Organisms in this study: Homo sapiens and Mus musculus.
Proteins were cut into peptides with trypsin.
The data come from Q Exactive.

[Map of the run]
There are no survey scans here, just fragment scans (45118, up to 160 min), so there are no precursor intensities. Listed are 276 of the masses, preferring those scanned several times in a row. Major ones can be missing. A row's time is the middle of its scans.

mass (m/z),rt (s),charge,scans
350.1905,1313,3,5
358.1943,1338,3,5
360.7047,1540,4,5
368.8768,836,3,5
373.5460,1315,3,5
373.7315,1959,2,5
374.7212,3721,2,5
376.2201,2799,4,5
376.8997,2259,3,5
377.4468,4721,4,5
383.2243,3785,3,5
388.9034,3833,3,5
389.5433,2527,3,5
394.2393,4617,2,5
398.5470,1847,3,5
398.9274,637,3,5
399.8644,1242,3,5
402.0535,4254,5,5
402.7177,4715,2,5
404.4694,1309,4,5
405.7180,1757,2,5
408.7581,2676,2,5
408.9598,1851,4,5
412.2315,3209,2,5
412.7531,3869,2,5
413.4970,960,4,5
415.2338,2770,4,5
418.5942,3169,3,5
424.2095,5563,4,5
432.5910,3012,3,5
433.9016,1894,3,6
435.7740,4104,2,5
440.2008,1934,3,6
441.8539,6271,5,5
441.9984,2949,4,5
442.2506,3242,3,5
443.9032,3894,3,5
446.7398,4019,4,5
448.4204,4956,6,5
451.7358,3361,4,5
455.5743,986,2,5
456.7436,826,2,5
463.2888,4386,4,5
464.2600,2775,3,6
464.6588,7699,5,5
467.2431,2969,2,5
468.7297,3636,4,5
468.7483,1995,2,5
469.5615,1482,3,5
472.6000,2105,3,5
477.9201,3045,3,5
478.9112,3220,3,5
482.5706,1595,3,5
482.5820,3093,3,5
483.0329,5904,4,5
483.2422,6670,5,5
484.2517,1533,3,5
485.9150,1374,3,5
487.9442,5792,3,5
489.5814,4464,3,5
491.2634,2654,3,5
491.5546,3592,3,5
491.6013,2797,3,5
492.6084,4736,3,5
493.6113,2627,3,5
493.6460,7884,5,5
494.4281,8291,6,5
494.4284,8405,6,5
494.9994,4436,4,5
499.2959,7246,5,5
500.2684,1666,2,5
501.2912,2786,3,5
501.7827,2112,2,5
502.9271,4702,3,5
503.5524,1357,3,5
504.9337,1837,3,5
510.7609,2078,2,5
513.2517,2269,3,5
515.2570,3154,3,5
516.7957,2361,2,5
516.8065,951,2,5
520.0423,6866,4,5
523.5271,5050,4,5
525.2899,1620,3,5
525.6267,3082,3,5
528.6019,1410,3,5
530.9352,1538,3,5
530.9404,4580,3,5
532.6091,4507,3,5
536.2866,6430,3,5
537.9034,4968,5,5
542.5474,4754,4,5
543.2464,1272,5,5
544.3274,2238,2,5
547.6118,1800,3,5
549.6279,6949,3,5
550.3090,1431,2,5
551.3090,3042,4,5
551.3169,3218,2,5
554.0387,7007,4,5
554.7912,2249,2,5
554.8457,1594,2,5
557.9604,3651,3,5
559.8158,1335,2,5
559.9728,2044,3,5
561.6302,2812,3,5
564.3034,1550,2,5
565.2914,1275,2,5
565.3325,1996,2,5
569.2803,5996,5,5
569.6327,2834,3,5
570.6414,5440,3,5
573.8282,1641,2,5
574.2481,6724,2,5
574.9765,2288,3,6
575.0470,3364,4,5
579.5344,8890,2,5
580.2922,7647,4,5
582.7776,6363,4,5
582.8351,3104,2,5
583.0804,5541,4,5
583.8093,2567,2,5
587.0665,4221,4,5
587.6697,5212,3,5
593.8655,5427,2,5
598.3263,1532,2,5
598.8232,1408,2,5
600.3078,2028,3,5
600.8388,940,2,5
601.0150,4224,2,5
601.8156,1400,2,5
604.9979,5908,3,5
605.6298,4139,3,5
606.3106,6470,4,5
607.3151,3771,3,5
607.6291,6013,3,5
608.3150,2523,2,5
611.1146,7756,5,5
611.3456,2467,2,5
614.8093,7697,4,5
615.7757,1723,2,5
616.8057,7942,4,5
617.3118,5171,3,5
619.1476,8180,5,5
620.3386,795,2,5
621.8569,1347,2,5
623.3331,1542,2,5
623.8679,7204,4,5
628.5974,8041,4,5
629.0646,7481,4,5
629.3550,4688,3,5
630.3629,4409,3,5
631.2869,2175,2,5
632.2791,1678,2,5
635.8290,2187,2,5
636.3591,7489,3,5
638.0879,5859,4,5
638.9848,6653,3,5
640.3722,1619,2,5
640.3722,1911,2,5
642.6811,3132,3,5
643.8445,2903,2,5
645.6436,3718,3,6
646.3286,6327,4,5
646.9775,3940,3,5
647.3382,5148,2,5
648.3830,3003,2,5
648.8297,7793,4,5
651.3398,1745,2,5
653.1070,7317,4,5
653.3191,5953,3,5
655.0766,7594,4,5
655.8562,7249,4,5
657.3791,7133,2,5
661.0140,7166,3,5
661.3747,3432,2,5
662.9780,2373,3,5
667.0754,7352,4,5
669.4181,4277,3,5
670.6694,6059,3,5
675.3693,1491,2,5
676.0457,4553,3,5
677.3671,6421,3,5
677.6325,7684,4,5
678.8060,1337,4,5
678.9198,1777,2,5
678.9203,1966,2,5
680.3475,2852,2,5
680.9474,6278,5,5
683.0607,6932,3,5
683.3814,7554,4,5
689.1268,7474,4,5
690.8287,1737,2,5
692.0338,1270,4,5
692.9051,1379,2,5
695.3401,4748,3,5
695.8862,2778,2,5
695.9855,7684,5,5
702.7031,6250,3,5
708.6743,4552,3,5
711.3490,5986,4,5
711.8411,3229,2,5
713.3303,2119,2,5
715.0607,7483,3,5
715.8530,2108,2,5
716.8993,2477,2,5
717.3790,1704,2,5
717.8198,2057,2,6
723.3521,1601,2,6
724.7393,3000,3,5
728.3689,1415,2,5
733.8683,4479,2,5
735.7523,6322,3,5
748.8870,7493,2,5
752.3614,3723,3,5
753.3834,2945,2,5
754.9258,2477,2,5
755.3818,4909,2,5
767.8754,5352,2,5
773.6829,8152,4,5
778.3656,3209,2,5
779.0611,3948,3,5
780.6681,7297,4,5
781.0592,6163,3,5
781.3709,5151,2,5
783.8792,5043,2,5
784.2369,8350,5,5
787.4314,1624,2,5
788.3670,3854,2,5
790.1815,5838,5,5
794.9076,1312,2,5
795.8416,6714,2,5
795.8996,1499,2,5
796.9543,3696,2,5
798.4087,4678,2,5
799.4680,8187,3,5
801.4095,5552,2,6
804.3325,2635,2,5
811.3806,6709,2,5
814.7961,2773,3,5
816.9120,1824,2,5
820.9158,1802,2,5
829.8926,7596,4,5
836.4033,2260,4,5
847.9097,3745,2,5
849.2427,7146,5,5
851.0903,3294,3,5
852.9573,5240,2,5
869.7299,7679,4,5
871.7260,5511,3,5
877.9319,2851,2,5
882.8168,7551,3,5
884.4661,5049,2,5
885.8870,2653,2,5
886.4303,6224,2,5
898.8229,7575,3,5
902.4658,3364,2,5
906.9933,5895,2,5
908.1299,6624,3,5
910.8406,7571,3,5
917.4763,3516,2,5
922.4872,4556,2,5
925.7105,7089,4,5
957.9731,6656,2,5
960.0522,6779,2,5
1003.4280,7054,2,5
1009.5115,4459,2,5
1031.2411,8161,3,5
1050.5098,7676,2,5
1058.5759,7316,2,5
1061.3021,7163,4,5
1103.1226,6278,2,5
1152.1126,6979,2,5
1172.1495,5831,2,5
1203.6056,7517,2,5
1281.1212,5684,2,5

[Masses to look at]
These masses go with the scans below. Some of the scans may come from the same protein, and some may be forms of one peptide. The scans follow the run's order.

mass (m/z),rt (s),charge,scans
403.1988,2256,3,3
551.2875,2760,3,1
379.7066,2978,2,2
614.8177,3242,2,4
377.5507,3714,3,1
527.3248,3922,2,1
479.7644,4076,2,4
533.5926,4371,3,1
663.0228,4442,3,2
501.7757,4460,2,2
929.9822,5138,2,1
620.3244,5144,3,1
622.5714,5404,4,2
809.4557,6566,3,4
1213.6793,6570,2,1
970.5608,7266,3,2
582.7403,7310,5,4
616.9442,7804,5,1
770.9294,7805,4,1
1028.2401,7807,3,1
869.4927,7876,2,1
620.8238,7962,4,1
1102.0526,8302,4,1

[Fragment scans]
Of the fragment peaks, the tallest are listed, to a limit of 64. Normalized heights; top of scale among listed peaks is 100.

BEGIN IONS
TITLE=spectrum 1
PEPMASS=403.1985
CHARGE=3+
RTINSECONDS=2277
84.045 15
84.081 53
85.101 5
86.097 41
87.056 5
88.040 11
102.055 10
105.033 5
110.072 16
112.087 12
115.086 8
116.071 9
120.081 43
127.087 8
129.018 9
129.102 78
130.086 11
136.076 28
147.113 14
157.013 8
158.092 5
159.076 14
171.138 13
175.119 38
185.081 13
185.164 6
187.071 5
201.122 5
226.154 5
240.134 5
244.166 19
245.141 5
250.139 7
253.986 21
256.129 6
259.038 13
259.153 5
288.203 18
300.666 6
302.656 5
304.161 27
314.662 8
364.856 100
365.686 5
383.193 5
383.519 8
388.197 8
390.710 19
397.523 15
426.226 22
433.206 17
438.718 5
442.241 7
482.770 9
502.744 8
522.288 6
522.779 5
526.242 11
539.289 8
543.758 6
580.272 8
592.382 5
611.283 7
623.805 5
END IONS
Matched peaks: 175.119 y1 | 304.161 y2 | 433.206 y3 | 580.272 y4 | 364.856 y8+++ | 187.071 b2 | 250.139 b4++ | 314.662 b5++ | 388.197 b6++ | 158.092 y1-NH3 | 502.744 y7-NH3++ | 611.283 b5-NH3 | 88.040 a1 | 159.076 a2 | 397.523 p-NH3+++ | 84.045 imm. E-H2O | 102.055 imm. E | 112.087 imm. R-NH3 | 120.081 imm. F
Possible identities:
- DARREFEER, probability 99%

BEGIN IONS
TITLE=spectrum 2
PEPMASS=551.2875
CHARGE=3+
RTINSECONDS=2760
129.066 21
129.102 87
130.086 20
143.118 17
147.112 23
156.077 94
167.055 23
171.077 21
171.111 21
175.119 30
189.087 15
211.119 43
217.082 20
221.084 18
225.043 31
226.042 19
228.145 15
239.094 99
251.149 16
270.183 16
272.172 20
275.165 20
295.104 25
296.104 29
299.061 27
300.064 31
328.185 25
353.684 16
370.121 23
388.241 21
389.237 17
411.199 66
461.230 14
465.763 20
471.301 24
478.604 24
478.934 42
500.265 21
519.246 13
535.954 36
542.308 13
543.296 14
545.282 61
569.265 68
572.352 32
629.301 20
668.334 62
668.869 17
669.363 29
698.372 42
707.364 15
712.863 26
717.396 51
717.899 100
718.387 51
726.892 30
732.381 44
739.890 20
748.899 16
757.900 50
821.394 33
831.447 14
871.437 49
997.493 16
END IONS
Matched peaks: 156.077 y1 | 129.066 y2++ | 328.185 y6++ | 871.437 y8 | 712.863 y13++ | 228.145 b2 | 569.265 b5 | 668.334 b6 | 997.493 b9 | 698.372 b13++ | 748.899 b14++ | 211.119 b2-NH3 | 519.246 b10-NH3++ | 739.890 b14-H2O++ | 545.282 p-H2O+++
Possible identities:
- ARPEDVISEGRGKTH, probability 99%

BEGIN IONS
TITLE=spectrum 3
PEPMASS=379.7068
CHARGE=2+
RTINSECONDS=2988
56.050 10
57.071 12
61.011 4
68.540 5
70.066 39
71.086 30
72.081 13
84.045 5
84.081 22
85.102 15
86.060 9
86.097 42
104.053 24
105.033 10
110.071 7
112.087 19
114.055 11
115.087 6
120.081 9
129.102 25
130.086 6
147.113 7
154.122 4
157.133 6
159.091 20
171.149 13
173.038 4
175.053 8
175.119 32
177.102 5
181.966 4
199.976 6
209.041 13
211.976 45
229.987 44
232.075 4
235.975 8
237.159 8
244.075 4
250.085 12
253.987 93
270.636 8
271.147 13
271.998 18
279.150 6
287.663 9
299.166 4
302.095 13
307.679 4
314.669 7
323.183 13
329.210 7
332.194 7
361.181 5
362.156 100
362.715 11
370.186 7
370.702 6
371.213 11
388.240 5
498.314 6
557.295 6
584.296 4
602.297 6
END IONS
Matched peaks: none made
Possible identities: not identified

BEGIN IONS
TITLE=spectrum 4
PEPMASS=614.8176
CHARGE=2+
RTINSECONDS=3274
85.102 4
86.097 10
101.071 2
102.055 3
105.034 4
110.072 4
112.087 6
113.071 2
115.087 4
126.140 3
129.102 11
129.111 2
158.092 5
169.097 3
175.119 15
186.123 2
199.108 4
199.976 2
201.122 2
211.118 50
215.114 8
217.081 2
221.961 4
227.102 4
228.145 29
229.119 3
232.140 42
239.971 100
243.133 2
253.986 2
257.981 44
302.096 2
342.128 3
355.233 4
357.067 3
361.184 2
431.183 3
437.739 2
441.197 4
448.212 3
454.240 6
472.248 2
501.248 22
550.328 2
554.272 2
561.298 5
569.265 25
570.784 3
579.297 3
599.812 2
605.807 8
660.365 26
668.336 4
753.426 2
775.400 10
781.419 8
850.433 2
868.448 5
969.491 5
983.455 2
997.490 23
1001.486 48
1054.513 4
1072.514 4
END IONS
Relative to scan 2, the neutral mass is about 423.22 Da lighter. Recurring here: that scan's b2, b5, b6 and b9. Moved by the same mass, divided by the ion's charge: scan 2's y8 to 448.212 (y4 here), y13++ to 501.248 (y9++ here).
Matched peaks: 175.119 y1 | 232.140 y2 | 361.184 y3 | 448.212 y4 | 561.298 y5 | 660.365 y6 | 775.400 y7 | 1001.486 y9 | 501.248 y9++ | 579.297 y10++ | 228.145 b2 | 454.240 b4 | 569.265 b5 | 668.336 b6 | 781.419 b7 | 868.448 b8 | 997.490 b9 | 1054.513 b10 | 158.092 y1-NH3 | 215.114 y2-NH3 | 431.183 y4-NH3 | 570.784 y10-NH3++ | 211.118 b2-NH3 | 850.433 b8-H2O | 753.426 a7 | 969.491 a9 | 605.807 p-H2O++ | 199.108 internal PE-CO | 201.122 internal IS | 217.081 internal SE | 227.102 internal PE | 342.128 internal PED | 441.197 internal PEDV | 86.097 imm. L/I | 102.055 imm. E | 112.087 imm. R-NH3
Possible identities:
- ARPEDVISEGR, probability 99%

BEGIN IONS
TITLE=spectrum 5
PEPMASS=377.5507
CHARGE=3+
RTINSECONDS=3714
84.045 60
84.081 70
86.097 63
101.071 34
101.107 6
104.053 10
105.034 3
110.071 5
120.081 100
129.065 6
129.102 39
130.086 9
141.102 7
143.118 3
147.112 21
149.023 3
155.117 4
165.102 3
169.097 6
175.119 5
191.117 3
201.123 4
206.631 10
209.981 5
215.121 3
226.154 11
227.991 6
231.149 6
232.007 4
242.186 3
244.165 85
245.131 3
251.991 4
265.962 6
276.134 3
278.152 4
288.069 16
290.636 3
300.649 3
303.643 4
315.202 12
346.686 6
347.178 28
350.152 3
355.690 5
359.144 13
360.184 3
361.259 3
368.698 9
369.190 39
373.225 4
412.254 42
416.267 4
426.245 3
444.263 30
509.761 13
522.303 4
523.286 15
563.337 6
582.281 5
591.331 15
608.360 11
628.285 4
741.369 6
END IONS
Matched peaks: 147.112 y1 | 244.165 y2 | 315.202 y3 | 412.254 y4 | 206.631 y4++ | 242.186 b2 | 373.225 b3 | 444.263 b4 | 591.331 b5 | 129.102 y1-H2O | 130.086 y1-NH3 | 226.154 y2-H2O | 523.286 y5-NH3 | 101.107 a1 | 416.267 a4 | 563.337 a5 | 141.102 internal PA-CO | 169.097 internal PA | 245.131 internal LM | 276.134 internal FQ | 350.152 internal MAF | 84.045 imm. Q-NH3 | 84.081 imm. K-NH3 | 86.097 imm. L/I | 101.071 imm. Q | 104.053 imm. M | 120.081 imm. F
Possible identities:
- KLMAFQPAPK, probability 99%

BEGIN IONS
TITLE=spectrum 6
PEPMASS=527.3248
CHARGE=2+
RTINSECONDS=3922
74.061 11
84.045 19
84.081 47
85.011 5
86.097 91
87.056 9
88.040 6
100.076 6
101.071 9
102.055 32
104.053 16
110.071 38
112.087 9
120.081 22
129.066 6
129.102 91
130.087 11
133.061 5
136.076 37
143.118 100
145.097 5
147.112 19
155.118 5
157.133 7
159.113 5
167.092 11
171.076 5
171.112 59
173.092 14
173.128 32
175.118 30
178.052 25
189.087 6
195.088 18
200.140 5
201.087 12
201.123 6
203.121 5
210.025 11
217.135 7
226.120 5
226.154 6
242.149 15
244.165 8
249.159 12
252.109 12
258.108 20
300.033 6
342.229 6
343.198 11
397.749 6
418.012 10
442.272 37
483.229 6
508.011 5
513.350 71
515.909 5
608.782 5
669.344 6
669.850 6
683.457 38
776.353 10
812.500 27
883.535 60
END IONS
Matched peaks: 175.118 y1 | 513.350 y4 | 683.457 y6 | 342.229 y6++ | 812.500 y7 | 883.535 y8 | 442.272 y8++ | 171.112 b2 | 242.149 b3 | 397.749 y7-H2O++ | 143.118 a2 | 173.092 internal AE-CO | 201.087 internal AE | 226.154 internal PK | 258.108 internal AEG | 84.045 imm. E-H2O | 84.081 imm. K-NH3 | 86.097 imm. L/I | 102.055 imm. E | 112.087 imm. R-NH3
Possible identities:
- AVAEGIPKLR, probability 99%

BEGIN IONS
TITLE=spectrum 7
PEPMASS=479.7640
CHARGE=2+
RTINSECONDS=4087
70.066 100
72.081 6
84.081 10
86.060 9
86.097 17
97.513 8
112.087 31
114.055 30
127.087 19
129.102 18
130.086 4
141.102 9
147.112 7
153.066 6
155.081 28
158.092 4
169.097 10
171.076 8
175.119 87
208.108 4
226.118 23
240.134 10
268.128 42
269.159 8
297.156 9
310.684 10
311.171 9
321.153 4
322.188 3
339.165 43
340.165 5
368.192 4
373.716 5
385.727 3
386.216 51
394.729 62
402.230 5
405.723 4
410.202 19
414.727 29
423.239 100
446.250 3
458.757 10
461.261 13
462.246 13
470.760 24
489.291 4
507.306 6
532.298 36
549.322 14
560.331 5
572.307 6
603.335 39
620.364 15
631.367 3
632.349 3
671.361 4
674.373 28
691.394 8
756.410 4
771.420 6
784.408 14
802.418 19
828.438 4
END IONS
Matched peaks: 175.119 y1 | 549.322 y4 | 620.364 y5 | 310.684 y5++ | 691.394 y6 | 394.729 y7++ | 423.239 y8++ | 114.055 b1 | 171.076 b2 | 268.128 b3 | 339.165 b4 | 410.202 b5 | 784.408 b8 | 158.092 y1-NH3 | 461.261 y3-NH3 | 532.298 y4-NH3 | 603.335 y5-NH3 | 674.373 y6-NH3 | 771.420 y7-NH3 | 386.216 y7-NH3++ | 828.438 y8-NH3 | 414.727 y8-NH3++ | 153.066 b2-H2O | 321.153 b4-H2O | 86.060 a1 | 240.134 a3 | 311.171 a4 | 756.410 a8 | 470.760 p-H2O++ | 127.087 internal GP-CO | 141.102 internal PA-CO | 155.081 internal GP | 169.097 internal PA | 226.118 internal GPA | 297.156 internal GPAA | 446.250 internal AAFR | 70.066 imm. P | 112.087 imm. R-NH3
Possible identities:
- [Acetyl]-AGPAAAFRR, probability 99%

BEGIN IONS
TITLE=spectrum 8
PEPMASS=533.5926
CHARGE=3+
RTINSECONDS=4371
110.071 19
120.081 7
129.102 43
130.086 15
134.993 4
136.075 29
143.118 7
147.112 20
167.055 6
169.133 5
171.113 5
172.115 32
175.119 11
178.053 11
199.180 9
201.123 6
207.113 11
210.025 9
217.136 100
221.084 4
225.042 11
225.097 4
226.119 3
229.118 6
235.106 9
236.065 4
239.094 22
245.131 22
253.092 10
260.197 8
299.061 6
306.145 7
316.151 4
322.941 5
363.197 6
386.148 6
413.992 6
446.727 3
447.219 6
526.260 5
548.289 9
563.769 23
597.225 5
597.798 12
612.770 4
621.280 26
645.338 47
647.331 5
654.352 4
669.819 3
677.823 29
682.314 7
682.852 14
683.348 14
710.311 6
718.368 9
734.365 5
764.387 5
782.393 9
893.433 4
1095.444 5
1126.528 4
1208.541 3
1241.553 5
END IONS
Matched peaks: 147.112 y1 | 260.197 y2 | 548.289 y4 | 645.338 y5 | 782.393 y6 | 1126.528 y9 | 563.769 y9++ | 1241.553 y10 | 621.280 y10++ | 677.823 y11++ | 734.365 y12++ | 245.131 b2 | 129.102 y1-H2O | 130.086 y1-NH3 | 893.433 y7-NH3 | 447.219 y7-NH3++ | 612.770 y10-NH3++ | 217.136 a2 | 201.123 internal LD-CO | 229.118 internal LD | 316.151 internal LDS | 386.148 internal PC[Carbamidomethyl]Q | 110.071 imm. H
Possible identities:
- MLLDSEQHPC[Carbamidomethyl]QLK, probability 99%

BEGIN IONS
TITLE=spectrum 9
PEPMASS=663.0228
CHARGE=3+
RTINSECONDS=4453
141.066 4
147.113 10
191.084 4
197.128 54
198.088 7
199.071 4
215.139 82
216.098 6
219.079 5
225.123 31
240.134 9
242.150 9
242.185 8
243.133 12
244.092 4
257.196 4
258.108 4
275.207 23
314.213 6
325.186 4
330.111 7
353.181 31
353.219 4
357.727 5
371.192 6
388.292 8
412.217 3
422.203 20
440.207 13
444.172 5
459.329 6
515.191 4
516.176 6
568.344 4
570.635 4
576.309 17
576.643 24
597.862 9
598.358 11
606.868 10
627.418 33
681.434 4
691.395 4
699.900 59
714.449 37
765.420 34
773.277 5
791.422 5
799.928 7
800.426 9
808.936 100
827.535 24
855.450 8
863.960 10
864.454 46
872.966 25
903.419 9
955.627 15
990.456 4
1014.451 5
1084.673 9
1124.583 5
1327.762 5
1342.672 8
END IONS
Matched peaks: 147.113 y1 | 275.207 y2 | 388.292 y3 | 459.329 y4 | 627.418 y6 | 314.213 y6++ | 714.449 y7 | 357.727 y7++ | 827.535 y8 | 955.627 y9 | 1084.673 y10 | 606.868 y11++ | 1327.762 y12 | 699.900 y13++ | 765.420 y14++ | 808.936 y15++ | 872.966 y16++ | 243.133 b2 | 371.192 b3 | 257.196 y2-H2O | 597.862 y11-H2O++ | 598.358 y11-NH3++ | 799.928 y15-H2O++ | 800.426 y15-NH3++ | 863.960 y16-H2O++ | 864.454 y16-NH3++ | 225.123 b2-H2O | 353.181 b3-H2O | 215.139 a2 | 191.084 internal SM-CO | 198.088 internal QS-H2O | 216.098 internal QS | 219.079 internal SM | 240.134 internal PAA | 242.150 internal LQ | 242.185 internal KI | 244.092 internal DQ | 258.108 internal QE | 353.219 internal PAAL | 444.172 internal ADQE
Possible identities:
- ELQSMADQEKISPAALKK, probability 99%

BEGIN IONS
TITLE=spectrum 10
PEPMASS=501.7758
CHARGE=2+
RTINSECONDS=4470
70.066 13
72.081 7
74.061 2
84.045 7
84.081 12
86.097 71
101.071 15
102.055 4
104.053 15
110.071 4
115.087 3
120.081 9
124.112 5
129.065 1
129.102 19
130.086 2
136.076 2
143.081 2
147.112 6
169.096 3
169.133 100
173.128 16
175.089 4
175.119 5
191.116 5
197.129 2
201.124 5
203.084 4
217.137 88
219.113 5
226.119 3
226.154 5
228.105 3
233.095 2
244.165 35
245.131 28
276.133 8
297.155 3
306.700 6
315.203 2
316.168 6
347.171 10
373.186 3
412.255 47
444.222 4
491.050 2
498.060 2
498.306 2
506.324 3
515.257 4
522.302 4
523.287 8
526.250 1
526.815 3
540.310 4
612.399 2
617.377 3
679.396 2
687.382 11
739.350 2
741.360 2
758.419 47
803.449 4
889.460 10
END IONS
Against scan 5, this peptide measures about 128.09 Da lighter. Recurring here: scan 5's y1, y2, y3 and y4. Shifted by that mass: scan 5's b3 to 245.131 (b2 here), b4 to 316.168 (b3 here).
Matched peaks: 147.112 y1 | 244.165 y2 | 315.203 y3 | 412.255 y4 | 540.310 y5 | 687.382 y6 | 758.419 y7 | 889.460 y8 | 245.131 b2 | 316.168 b3 | 129.102 y1-H2O | 130.086 y1-NH3 | 226.154 y2-H2O | 523.287 y5-NH3 | 217.137 a2 | 169.096 internal PA | 175.089 internal MA-CO | 191.116 internal AF-CO | 203.084 internal MA | 219.113 internal AF | 226.119 internal QP | 276.133 internal FQ | 297.155 internal QPA | 347.171 internal AFQ | 373.186 internal FQP | 444.222 internal AFQP | 70.066 imm. P | 84.045 imm. Q-NH3 | 84.081 imm. K-NH3 | 86.097 imm. L/I | 101.071 imm. Q | 104.053 imm. M | 120.081 imm. F
Possible identities:
- LMAFQPAPK, probability 99%

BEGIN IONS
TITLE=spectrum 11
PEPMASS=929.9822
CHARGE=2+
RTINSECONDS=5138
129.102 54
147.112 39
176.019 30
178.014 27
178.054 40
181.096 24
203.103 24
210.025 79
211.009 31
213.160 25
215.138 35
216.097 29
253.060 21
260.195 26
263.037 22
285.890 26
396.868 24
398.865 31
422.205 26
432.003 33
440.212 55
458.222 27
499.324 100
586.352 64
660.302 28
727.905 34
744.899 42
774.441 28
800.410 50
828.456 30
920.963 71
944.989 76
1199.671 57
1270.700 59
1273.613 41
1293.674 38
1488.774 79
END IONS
Against scan 9, this peptide measures about 128.10 Da lighter. Recurring here: that scan's y1. Shifted by that mass, divided by the ion's charge: that scan's y3 to 260.195 (y2 here), y6 to 499.324 (y5 here), y7 to 586.352 (y6 here), y12 to 1199.671 (y11 here), y15++ to 744.899 (y14++ here).
Matched peaks: 147.112 y1 | 260.195 y2 | 499.324 y5 | 586.352 y6 | 1199.671 y11 | 1270.700 y12 | 1488.774 y14 | 744.899 y14++ | 458.222 b4 | 660.302 b6 | 1273.613 b11 | 129.102 y1-H2O | 800.410 y15-NH3++ | 440.212 b4-H2O | 215.138 a2 | 920.963 p-H2O++ | 216.097 internal QS
Possible identities:
- ELQSMADQEKISPAALK, probability 99%

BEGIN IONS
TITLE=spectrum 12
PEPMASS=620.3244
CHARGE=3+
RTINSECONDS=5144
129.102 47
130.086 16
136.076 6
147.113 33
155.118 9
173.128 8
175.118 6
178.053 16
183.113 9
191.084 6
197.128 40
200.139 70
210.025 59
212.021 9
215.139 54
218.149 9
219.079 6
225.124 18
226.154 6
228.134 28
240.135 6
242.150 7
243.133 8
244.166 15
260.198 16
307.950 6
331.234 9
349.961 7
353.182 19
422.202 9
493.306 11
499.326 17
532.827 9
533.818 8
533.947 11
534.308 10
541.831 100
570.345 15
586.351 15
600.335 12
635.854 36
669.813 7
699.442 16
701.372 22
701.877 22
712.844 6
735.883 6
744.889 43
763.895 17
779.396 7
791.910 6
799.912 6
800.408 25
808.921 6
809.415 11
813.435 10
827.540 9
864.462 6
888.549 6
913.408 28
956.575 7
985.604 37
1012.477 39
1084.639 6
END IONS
The same neutral mass as scan 11, at another charge and at about the same time. The peaks in common include that scan's y1, y2, y5, y6 and y14++.
Matched peaks: 147.113 y1 | 260.198 y2 | 331.234 y3 | 499.326 y5 | 586.351 y6 | 699.442 y7 | 827.540 y8 | 956.575 y9 | 1084.639 y10 | 600.335 y11++ | 635.854 y12++ | 701.372 y13++ | 744.889 y14++ | 808.921 y15++ | 243.133 b2 | 129.102 y1-H2O | 130.086 y1-NH3 | 533.818 y10-H2O++ | 534.308 y10-NH3++ | 735.883 y14-H2O++ | 799.912 y15-H2O++ | 800.408 y15-NH3++ | 225.124 b2-H2O | 353.182 b3-H2O | 215.139 a2 | 240.135 internal PAA | 701.877 y13++ 13C
Possible identities:
- ELQSMADQEKISPAALK, probability 99%

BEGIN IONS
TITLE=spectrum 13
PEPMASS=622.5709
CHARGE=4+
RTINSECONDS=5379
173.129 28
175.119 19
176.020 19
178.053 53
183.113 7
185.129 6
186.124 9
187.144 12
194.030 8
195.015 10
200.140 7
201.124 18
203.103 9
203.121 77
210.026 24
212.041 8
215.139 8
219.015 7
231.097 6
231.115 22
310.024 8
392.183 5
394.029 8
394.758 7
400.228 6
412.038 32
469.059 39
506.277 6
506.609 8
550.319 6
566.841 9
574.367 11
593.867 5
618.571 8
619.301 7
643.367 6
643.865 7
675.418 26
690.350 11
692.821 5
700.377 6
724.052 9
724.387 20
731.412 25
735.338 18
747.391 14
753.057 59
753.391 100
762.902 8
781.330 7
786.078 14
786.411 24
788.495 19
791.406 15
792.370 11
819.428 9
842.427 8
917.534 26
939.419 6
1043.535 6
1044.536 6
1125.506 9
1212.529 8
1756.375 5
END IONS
Matched peaks: 175.119 y1 | 574.367 y5 | 675.418 y6 | 788.495 y7 | 394.758 y7++ | 917.534 y8 | 566.841 y10++ | 724.052 y19+++ | 753.057 y20+++ | 786.078 y21+++ | 231.115 b2 | 200.140 y3-NH3++ | 724.387 y13-H2O++ | 203.121 a2 | 753.391 y20+++ 13C | 786.411 y21+++ 13C
Possible identities:
- MVSGAYRQEFGESKEITSAIKR, probability 90%

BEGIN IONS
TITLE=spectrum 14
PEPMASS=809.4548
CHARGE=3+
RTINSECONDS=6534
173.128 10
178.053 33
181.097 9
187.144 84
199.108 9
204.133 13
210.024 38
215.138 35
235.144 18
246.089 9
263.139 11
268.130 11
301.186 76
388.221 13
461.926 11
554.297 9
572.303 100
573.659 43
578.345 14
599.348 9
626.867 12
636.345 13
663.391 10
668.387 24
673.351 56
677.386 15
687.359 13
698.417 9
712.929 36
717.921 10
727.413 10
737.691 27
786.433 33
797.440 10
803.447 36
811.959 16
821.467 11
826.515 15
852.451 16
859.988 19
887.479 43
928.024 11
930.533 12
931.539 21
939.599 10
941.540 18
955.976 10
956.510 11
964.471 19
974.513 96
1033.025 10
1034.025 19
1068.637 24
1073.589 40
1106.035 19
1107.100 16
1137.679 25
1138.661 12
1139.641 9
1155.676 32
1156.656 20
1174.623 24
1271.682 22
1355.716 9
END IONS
Matched peaks: 204.133 y2 | 301.186 y3 | 388.221 y4 | 572.303 y6 | 673.351 y7 | 786.433 y8 | 887.479 y9 | 974.513 y10 | 1073.589 y11 | 1174.623 y12 | 1271.682 y13 | 636.345 y13++ | 215.138 b2 | 599.348 b5 | 698.417 b6 | 826.515 b7 | 939.599 b8 | 1068.637 b9 | 1155.676 b10 | 578.345 b10++ | 626.867 b11++ | 677.386 b12++ | 928.024 b17++ | 554.297 y6-H2O | 956.510 y10-H2O | 1137.679 b10-H2O | 1138.661 b10-NH3 | 668.387 b12-H2O++ | 717.921 b13-H2O++ | 811.959 b15-H2O++ | 187.144 a2 | 803.447 p-H2O+++ | 181.097 internal PT-H2O | 199.108 internal PT
Possible identities:
- TLLDRVKLESPTVSTLTPSSPGK, probability 99%

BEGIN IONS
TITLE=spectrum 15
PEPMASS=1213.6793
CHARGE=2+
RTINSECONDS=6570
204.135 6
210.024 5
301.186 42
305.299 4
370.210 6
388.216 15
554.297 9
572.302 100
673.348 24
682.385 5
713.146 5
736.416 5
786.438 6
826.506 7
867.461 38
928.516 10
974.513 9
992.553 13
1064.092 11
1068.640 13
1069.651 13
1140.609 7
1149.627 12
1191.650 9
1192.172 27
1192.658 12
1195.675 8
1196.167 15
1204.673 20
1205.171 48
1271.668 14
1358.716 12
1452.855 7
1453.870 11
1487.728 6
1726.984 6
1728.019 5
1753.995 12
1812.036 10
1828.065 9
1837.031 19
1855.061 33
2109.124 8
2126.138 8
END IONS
Same neutral mass as scan 14, in a different charge state. Shared peaks include scan 14's y2, y3, y4, y6, y7, y8, y10 and y13.
Matched peaks: 204.135 y2 | 301.186 y3 | 388.216 y4 | 572.302 y6 | 673.348 y7 | 786.438 y8 | 974.513 y10 | 1271.668 y13 | 1358.716 y14 | 992.553 y19++ | 826.506 b7 | 1068.640 b9 | 1452.855 b13 | 1753.995 b16 | 1855.061 b17 | 2126.138 b20 | 1140.609 b22++ | 370.210 y4-H2O | 554.297 y6-H2O | 1837.031 b17-H2O | 2109.124 b20-NH3 | 1204.673 p-H2O++ | 1205.171 p-NH3++ | 1069.651 b9 13C | 1453.870 b13 13C
Possible identities:
- TLLDRVKLESPTVSTLTPSSPGK, probability 99%

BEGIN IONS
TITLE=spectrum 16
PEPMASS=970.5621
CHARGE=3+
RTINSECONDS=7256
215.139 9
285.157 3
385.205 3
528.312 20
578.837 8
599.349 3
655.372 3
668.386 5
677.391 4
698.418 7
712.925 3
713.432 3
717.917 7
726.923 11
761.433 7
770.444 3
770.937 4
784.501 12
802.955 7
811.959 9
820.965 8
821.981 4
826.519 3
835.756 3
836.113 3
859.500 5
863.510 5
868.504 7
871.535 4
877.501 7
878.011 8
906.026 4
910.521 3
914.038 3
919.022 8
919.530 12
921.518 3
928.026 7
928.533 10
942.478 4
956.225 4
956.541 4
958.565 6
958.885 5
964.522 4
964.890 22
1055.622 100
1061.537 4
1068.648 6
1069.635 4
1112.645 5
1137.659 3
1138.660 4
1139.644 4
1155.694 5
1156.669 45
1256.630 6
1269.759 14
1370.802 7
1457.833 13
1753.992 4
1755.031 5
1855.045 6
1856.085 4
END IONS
Relative to scan 15, this peptide measures about 483.32 Da heavier. Recurring here: scan 15's b7, b9, b16 and b17. Moved by the same mass: scan 15's y3 to 784.501 (y7 here), y4 to 871.535 (y8 here), y6 to 1055.622 (y10 here), y7 to 1156.669 (y11 here), y8 to 1269.759 (y12 here).
Matched peaks: 784.501 y7 | 871.535 y8 | 958.565 y9 | 1055.622 y10 | 528.312 y10++ | 1156.669 y11 | 578.837 y11++ | 1269.759 y12 | 1370.802 y13 | 1457.833 y14 | 878.011 y17++ | 921.518 y18++ | 215.139 b2 | 599.349 b5 | 698.418 b6 | 826.519 b7 | 1068.648 b9 | 677.391 b12++ | 726.923 b13++ | 770.444 b14++ | 820.965 b15++ | 1753.992 b16 | 877.501 b16++ | 1855.045 b17 | 928.026 b17++ | 1139.644 y11-NH3 | 1137.659 b10-H2O | 1138.660 b10-NH3 | 668.386 b12-H2O++ | 717.917 b13-H2O++ | 761.433 b14-H2O++ | 811.959 b15-H2O++ | 868.504 b16-H2O++ | 919.022 b17-H2O++ | 919.530 b17-NH3++ | 964.890 p-NH3+++ | 385.205 internal SPTV | 928.533 b17++ 13C
Possible identities:
- TLLDRVKLESPTVSTLTPSSPGKLLTR, probability 99%

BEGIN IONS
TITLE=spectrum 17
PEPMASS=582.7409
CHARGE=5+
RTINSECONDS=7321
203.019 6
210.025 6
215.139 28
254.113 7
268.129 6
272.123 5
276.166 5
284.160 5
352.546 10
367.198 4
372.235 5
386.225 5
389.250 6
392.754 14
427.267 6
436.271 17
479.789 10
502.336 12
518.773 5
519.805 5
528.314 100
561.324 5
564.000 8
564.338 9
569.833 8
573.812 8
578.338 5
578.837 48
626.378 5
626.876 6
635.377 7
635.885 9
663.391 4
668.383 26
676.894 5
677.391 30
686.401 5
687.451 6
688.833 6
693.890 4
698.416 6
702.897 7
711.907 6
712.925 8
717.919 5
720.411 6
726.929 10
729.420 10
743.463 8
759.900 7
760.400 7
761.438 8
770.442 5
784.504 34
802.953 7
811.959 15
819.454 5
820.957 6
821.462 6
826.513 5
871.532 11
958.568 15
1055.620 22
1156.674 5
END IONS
The same neutral mass as scan 16, at another charge. The peaks in common include scan 16's b15++, y7, y8, y9, y10, y10++, y11 and y11++.
Matched peaks: 276.166 y2 | 389.250 y3 | 502.336 y4 | 687.451 y6 | 784.504 y7 | 392.754 y7++ | 871.532 y8 | 436.271 y8++ | 958.568 y9 | 479.789 y9++ | 1055.620 y10 | 528.314 y10++ | 352.546 y10+++ | 1156.674 y11 | 578.837 y11++ | 386.225 y11+++ | 635.377 y12++ | 729.420 y14++ | 215.139 b2 | 698.416 b6 | 826.513 b7 | 578.338 b10++ | 626.876 b11++ | 677.391 b12++ | 726.929 b13++ | 770.442 b14++ | 820.957 b15++ | 427.267 y8-H2O++ | 519.805 y10-NH3++ | 626.378 y12-H2O++ | 676.894 y13-H2O++ | 720.411 y14-H2O++ | 569.833 b10-NH3++ | 668.383 b12-H2O++ | 717.919 b13-H2O++ | 761.438 b14-H2O++ | 811.959 b15-H2O++ | 254.113 internal PSS-H2O | 272.123 internal PSS | 635.885 y12++ 13C | 821.462 b15++ 13C
Possible identities:
- TLLDRVKLESPTVSTLTPSSPGKLLTR, probability 99%

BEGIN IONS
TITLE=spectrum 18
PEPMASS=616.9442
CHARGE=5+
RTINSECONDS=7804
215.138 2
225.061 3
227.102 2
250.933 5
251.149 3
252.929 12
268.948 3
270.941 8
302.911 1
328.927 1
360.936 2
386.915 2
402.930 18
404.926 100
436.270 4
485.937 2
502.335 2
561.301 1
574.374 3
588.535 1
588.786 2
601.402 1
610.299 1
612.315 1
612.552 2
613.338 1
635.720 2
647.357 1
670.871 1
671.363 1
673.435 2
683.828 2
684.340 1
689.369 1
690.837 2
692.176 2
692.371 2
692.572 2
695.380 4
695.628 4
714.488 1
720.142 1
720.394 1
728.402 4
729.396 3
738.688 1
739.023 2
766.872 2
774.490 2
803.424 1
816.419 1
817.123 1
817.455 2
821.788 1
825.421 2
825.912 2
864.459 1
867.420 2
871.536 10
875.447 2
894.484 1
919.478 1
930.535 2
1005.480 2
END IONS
Matched peaks: 574.374 y5 | 673.435 y6 | 774.490 y7 | 871.536 y8 | 436.270 y8++ | 728.402 y13++ | 485.937 y13+++ | 821.788 y23+++ | 803.424 b24+++ | 670.871 y12-H2O++ | 671.363 y12-NH3++ | 613.338 p-H2O^5
Possible identities:
- GFTAAGILSAHKIIASSPEMNLPTVSALRK, probability 60%

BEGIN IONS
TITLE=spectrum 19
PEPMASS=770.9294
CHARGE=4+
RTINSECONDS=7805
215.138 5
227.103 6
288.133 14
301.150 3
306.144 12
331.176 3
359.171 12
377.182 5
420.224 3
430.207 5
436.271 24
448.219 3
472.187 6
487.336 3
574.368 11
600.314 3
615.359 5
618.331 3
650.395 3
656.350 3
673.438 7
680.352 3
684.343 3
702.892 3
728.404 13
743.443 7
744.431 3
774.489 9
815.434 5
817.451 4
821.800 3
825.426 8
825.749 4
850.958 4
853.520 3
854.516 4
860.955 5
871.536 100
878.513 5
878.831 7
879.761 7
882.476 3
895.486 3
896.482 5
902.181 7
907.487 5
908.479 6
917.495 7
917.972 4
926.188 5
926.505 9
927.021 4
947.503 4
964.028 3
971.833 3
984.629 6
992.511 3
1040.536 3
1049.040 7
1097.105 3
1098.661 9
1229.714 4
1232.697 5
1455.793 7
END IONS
Matched peaks: 487.336 y4 | 574.368 y5 | 673.438 y6 | 774.489 y7 | 871.536 y8 | 436.271 y8++ | 984.629 y9 | 1098.661 y10 | 1229.714 y11 | 615.359 y11++ | 1455.793 y13 | 728.404 y13++ | 815.434 y15++ | 850.958 y16++ | 907.487 y17++ | 964.028 y18++ | 821.800 y23+++ | 878.513 y25+++ | 902.181 y26+++ | 306.144 b3 | 377.182 b4 | 448.219 b5 | 618.331 b7 | 926.505 b19++ | 1049.040 b21++ | 853.520 y8-H2O | 854.516 y8-NH3 | 288.133 b3-H2O | 359.171 b4-H2O | 430.207 b5-H2O | 600.314 b7-H2O | 917.495 b19-H2O++ | 1040.536 b21-NH3++ | 420.224 a5 | 227.103 internal PE | 301.150 internal TAAG | 472.187 internal PEMN
Possible identities:
- GFTAAGILSAHKIIASSPEMNLPTVSALRK, probability 99%

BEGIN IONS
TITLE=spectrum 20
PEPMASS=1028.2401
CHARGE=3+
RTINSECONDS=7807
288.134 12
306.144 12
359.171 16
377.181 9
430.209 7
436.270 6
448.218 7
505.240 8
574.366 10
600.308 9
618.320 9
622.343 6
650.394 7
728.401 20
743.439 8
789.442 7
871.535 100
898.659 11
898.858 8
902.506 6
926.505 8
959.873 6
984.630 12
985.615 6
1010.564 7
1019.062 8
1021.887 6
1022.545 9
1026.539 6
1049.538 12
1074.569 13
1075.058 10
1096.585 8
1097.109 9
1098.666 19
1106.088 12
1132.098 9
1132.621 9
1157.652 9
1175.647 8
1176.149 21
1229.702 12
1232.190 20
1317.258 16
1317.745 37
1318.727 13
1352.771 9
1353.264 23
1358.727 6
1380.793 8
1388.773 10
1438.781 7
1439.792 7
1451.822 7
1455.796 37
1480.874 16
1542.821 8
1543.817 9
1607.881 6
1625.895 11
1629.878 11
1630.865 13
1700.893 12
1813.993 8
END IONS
Matched peaks: 574.366 y5 | 871.535 y8 | 436.270 y8++ | 984.630 y9 | 1098.666 y10 | 1229.702 y11 | 1358.727 y12 | 1455.796 y13 | 728.401 y13++ | 1542.821 y14 | 1629.878 y15 | 1700.893 y16 | 1813.993 y17 | 1175.647 y22++ | 1232.190 y23++ | 1317.258 y25++ | 1352.771 y26++ | 1438.781 y28++ | 306.144 b3 | 377.181 b4 | 448.218 b5 | 505.240 b6 | 618.320 b7 | 1026.539 b11 | 1380.793 b14 | 1451.822 b15 | 1625.895 b17 | 926.505 b19++ | 1019.062 y19-H2O++ | 288.134 b3-H2O | 359.171 b4-H2O | 430.209 b5-H2O | 600.308 b7-H2O | 1607.881 b17-H2O | 1096.585 b22-H2O++ | 1021.887 p-NH3+++ | 1176.149 y22++ 13C | 1353.264 y26++ 13C | 1543.817 y14 13C
Possible identities:
- GFTAAGILSAHKIIASSPEMNLPTVSALRK isolated at M+2, probability 99%

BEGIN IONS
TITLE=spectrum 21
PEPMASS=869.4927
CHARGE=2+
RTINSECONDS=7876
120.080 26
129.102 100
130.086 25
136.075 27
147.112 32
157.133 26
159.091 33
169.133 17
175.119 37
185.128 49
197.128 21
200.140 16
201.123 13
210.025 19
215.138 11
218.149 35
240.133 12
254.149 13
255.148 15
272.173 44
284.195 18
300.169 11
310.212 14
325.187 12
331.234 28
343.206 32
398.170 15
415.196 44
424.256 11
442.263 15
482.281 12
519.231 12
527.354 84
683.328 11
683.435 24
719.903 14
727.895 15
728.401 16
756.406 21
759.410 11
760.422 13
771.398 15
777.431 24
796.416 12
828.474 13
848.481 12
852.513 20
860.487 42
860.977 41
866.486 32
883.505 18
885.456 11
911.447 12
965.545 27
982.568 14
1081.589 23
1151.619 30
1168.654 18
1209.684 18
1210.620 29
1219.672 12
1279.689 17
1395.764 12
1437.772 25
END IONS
Matched peaks: 175.119 y1 | 272.173 y2 | 343.206 y3 | 683.435 y6 | 883.505 y8 | 982.568 y9 | 1168.654 y10 | 727.895 y13++ | 777.431 y14++ | 185.128 b2 | 284.195 b3 | 442.263 b5 | 756.406 b7 | 1395.764 b13 | 255.148 y2-NH3 | 482.281 y4-NH3 | 866.486 y8-NH3 | 965.545 y9-NH3 | 1151.619 y10-NH3 | 1279.689 y11-NH3 | 1437.772 y13-NH3 | 424.256 b5-H2O | 157.133 a2 | 728.401 a7 | 860.487 p-H2O++ | 860.977 p-NH3++ | 159.091 imm. W
Possible identities:
- ALVSAQWVAEALRAPR, probability 99%

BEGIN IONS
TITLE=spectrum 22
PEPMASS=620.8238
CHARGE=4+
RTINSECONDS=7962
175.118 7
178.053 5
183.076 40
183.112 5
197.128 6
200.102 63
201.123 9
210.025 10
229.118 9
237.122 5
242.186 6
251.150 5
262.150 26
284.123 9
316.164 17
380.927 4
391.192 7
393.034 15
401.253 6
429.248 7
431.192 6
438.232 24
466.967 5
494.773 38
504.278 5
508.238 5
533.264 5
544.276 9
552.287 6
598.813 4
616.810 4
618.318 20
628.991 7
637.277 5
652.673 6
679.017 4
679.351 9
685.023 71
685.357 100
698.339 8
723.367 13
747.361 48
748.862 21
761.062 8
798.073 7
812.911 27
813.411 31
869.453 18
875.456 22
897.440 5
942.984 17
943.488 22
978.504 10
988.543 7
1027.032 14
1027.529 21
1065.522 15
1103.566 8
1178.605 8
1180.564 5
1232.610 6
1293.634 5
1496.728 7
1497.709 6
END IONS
Matched peaks: 175.118 y1 | 262.150 y2 | 391.192 y3 | 504.278 y4 | 618.318 y5 | 747.361 y6 | 875.456 y7 | 438.232 y7++ | 988.543 y8 | 494.773 y8++ | 1103.566 y9 | 552.287 y9++ | 1232.610 y10 | 616.810 y10++ | 698.339 y11++ | 1496.728 y12 | 748.862 y12++ | 812.911 y13++ | 869.453 y14++ | 942.984 y15++ | 628.991 y15+++ | 978.504 y16++ | 652.673 y16+++ | 1027.032 y17++ | 685.023 y17+++ | 723.367 y18+++ | 761.062 y19+++ | 200.102 b2 | 183.076 b2-NH3 | 508.238 b5-NH3 | 201.123 internal LD-CO | 229.118 internal LD | 242.186 internal IK | 284.123 internal DPA | 316.164 internal PAF | 429.248 internal PAFI | 431.192 internal DPAF | 685.357 y17+++ 13C | 813.411 y13++ 13C | 943.488 y15++ 13C | 1027.529 y17++ 13C
Possible identities:
- AQLDPAFIKTYEDIKENLESR, probability 99%

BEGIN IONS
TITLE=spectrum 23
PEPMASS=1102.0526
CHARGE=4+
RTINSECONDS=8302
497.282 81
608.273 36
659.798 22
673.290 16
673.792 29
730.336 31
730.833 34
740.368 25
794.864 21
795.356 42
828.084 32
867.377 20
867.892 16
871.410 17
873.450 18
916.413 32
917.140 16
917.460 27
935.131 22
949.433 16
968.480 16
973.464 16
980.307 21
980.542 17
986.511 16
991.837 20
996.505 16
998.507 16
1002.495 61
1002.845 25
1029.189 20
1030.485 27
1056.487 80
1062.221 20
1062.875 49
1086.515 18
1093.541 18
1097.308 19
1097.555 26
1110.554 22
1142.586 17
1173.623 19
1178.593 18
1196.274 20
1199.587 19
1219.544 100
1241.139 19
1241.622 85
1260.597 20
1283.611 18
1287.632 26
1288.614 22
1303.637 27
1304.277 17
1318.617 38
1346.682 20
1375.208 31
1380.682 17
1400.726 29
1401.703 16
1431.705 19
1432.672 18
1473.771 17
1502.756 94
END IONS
Matched peaks: 1142.586 y19++ | 1380.682 y23++ | 1502.756 y25++ | 1196.274 y31+++ | 973.464 b10 | 1288.614 b13 | 1401.703 b14 | 1097.555 p-H2O++++
Possible identities:
- DGIEPGHIPGTVN[Deamidated]IPFTDFLSQEGLEKSPEEIRHLFQEK, probability 45%
- DGIEPGHIPGTVNIPFTDFLSQEGLEKSPEEIRHLFQEK isolated at M+1, probability 5%

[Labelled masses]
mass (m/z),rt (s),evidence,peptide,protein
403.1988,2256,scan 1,DARREFEER,MPST
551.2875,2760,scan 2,ARPEDVISEGRGKTH,MPST
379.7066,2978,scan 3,unassigned,-
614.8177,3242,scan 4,ARPEDVISEGR,MPST
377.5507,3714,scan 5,KLMAFQPAPK,PYCR2
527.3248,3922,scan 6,AVAEGIPKLR,MMUT
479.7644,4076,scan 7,[Acetyl]-AGPAAAFRR,TMEM256
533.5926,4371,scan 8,MLLDSEQHPC[Carbamidomethyl]QLK,PYCR2
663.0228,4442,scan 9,ELQSMADQEKISPAALKK,PYCR2
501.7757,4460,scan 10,LMAFQPAPK,PYCR2
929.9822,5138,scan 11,ELQSMADQEKISPAALK,PYCR2
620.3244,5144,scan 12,ELQSMADQEKISPAALK,PYCR2
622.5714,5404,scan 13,MVSGAYRQEFGESKEITSAIKR,MMUT
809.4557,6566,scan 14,TLLDRVKLESPTVSTLTPSSPGK,PYCR2
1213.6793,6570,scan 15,TLLDRVKLESPTVSTLTPSSPGK,PYCR2
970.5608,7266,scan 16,TLLDRVKLESPTVSTLTPSSPGKLLTR,PYCR2
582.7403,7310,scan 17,TLLDRVKLESPTVSTLTPSSPGKLLTR,PYCR2
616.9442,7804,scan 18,GFTAAGILSAHKIIASSPEMNLPTVSALRK (uncertain),"PYCR2, if the peptide is right"
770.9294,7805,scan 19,GFTAAGILSAHKIIASSPEMNLPTVSALRK,PYCR2
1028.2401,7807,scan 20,GFTAAGILSAHKIIASSPEMNLPTVSALRK isolated at M+2,PYCR2
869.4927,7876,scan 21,ALVSAQWVAEALRAPR,MPST
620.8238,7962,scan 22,AQLDPAFIKTYEDIKENLESR,MPST
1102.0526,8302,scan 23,DGIEPGHIPGTVN[Deamidated]IPFTDFLSQEGLEKSPEEIRHLFQEK (only a guess),"MPST, if the peptide is right"

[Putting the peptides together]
- Scans 1, 2, 4, 21 and 22: 5 peptides of 3-mercaptopyruvate sulfurtransferase (MPST, P25325). These scans cover residues 9-24, 44-52, 156-176 and 283-297 of its 297 residues. Scan 23 may belong here too.
- Scans 5, 8, 9, 10, 11, 12, 14, 15, 16, 17, 19 and 20: 8 peptides of Pyrroline-5-carboxylate reductase 2 (PYCR2, Q96C36). These scans cover residues 18-47, 107-116, 216-228 and 267-311 of its 320 residues. Scan 18 may belong here too.
- Scans 6 and 13: 2 peptides of Methylmalonyl-CoA mutase, mitochondrial (MMUT, P22033). These scans cover residues 458-467 and 582-603 of its 750 residues.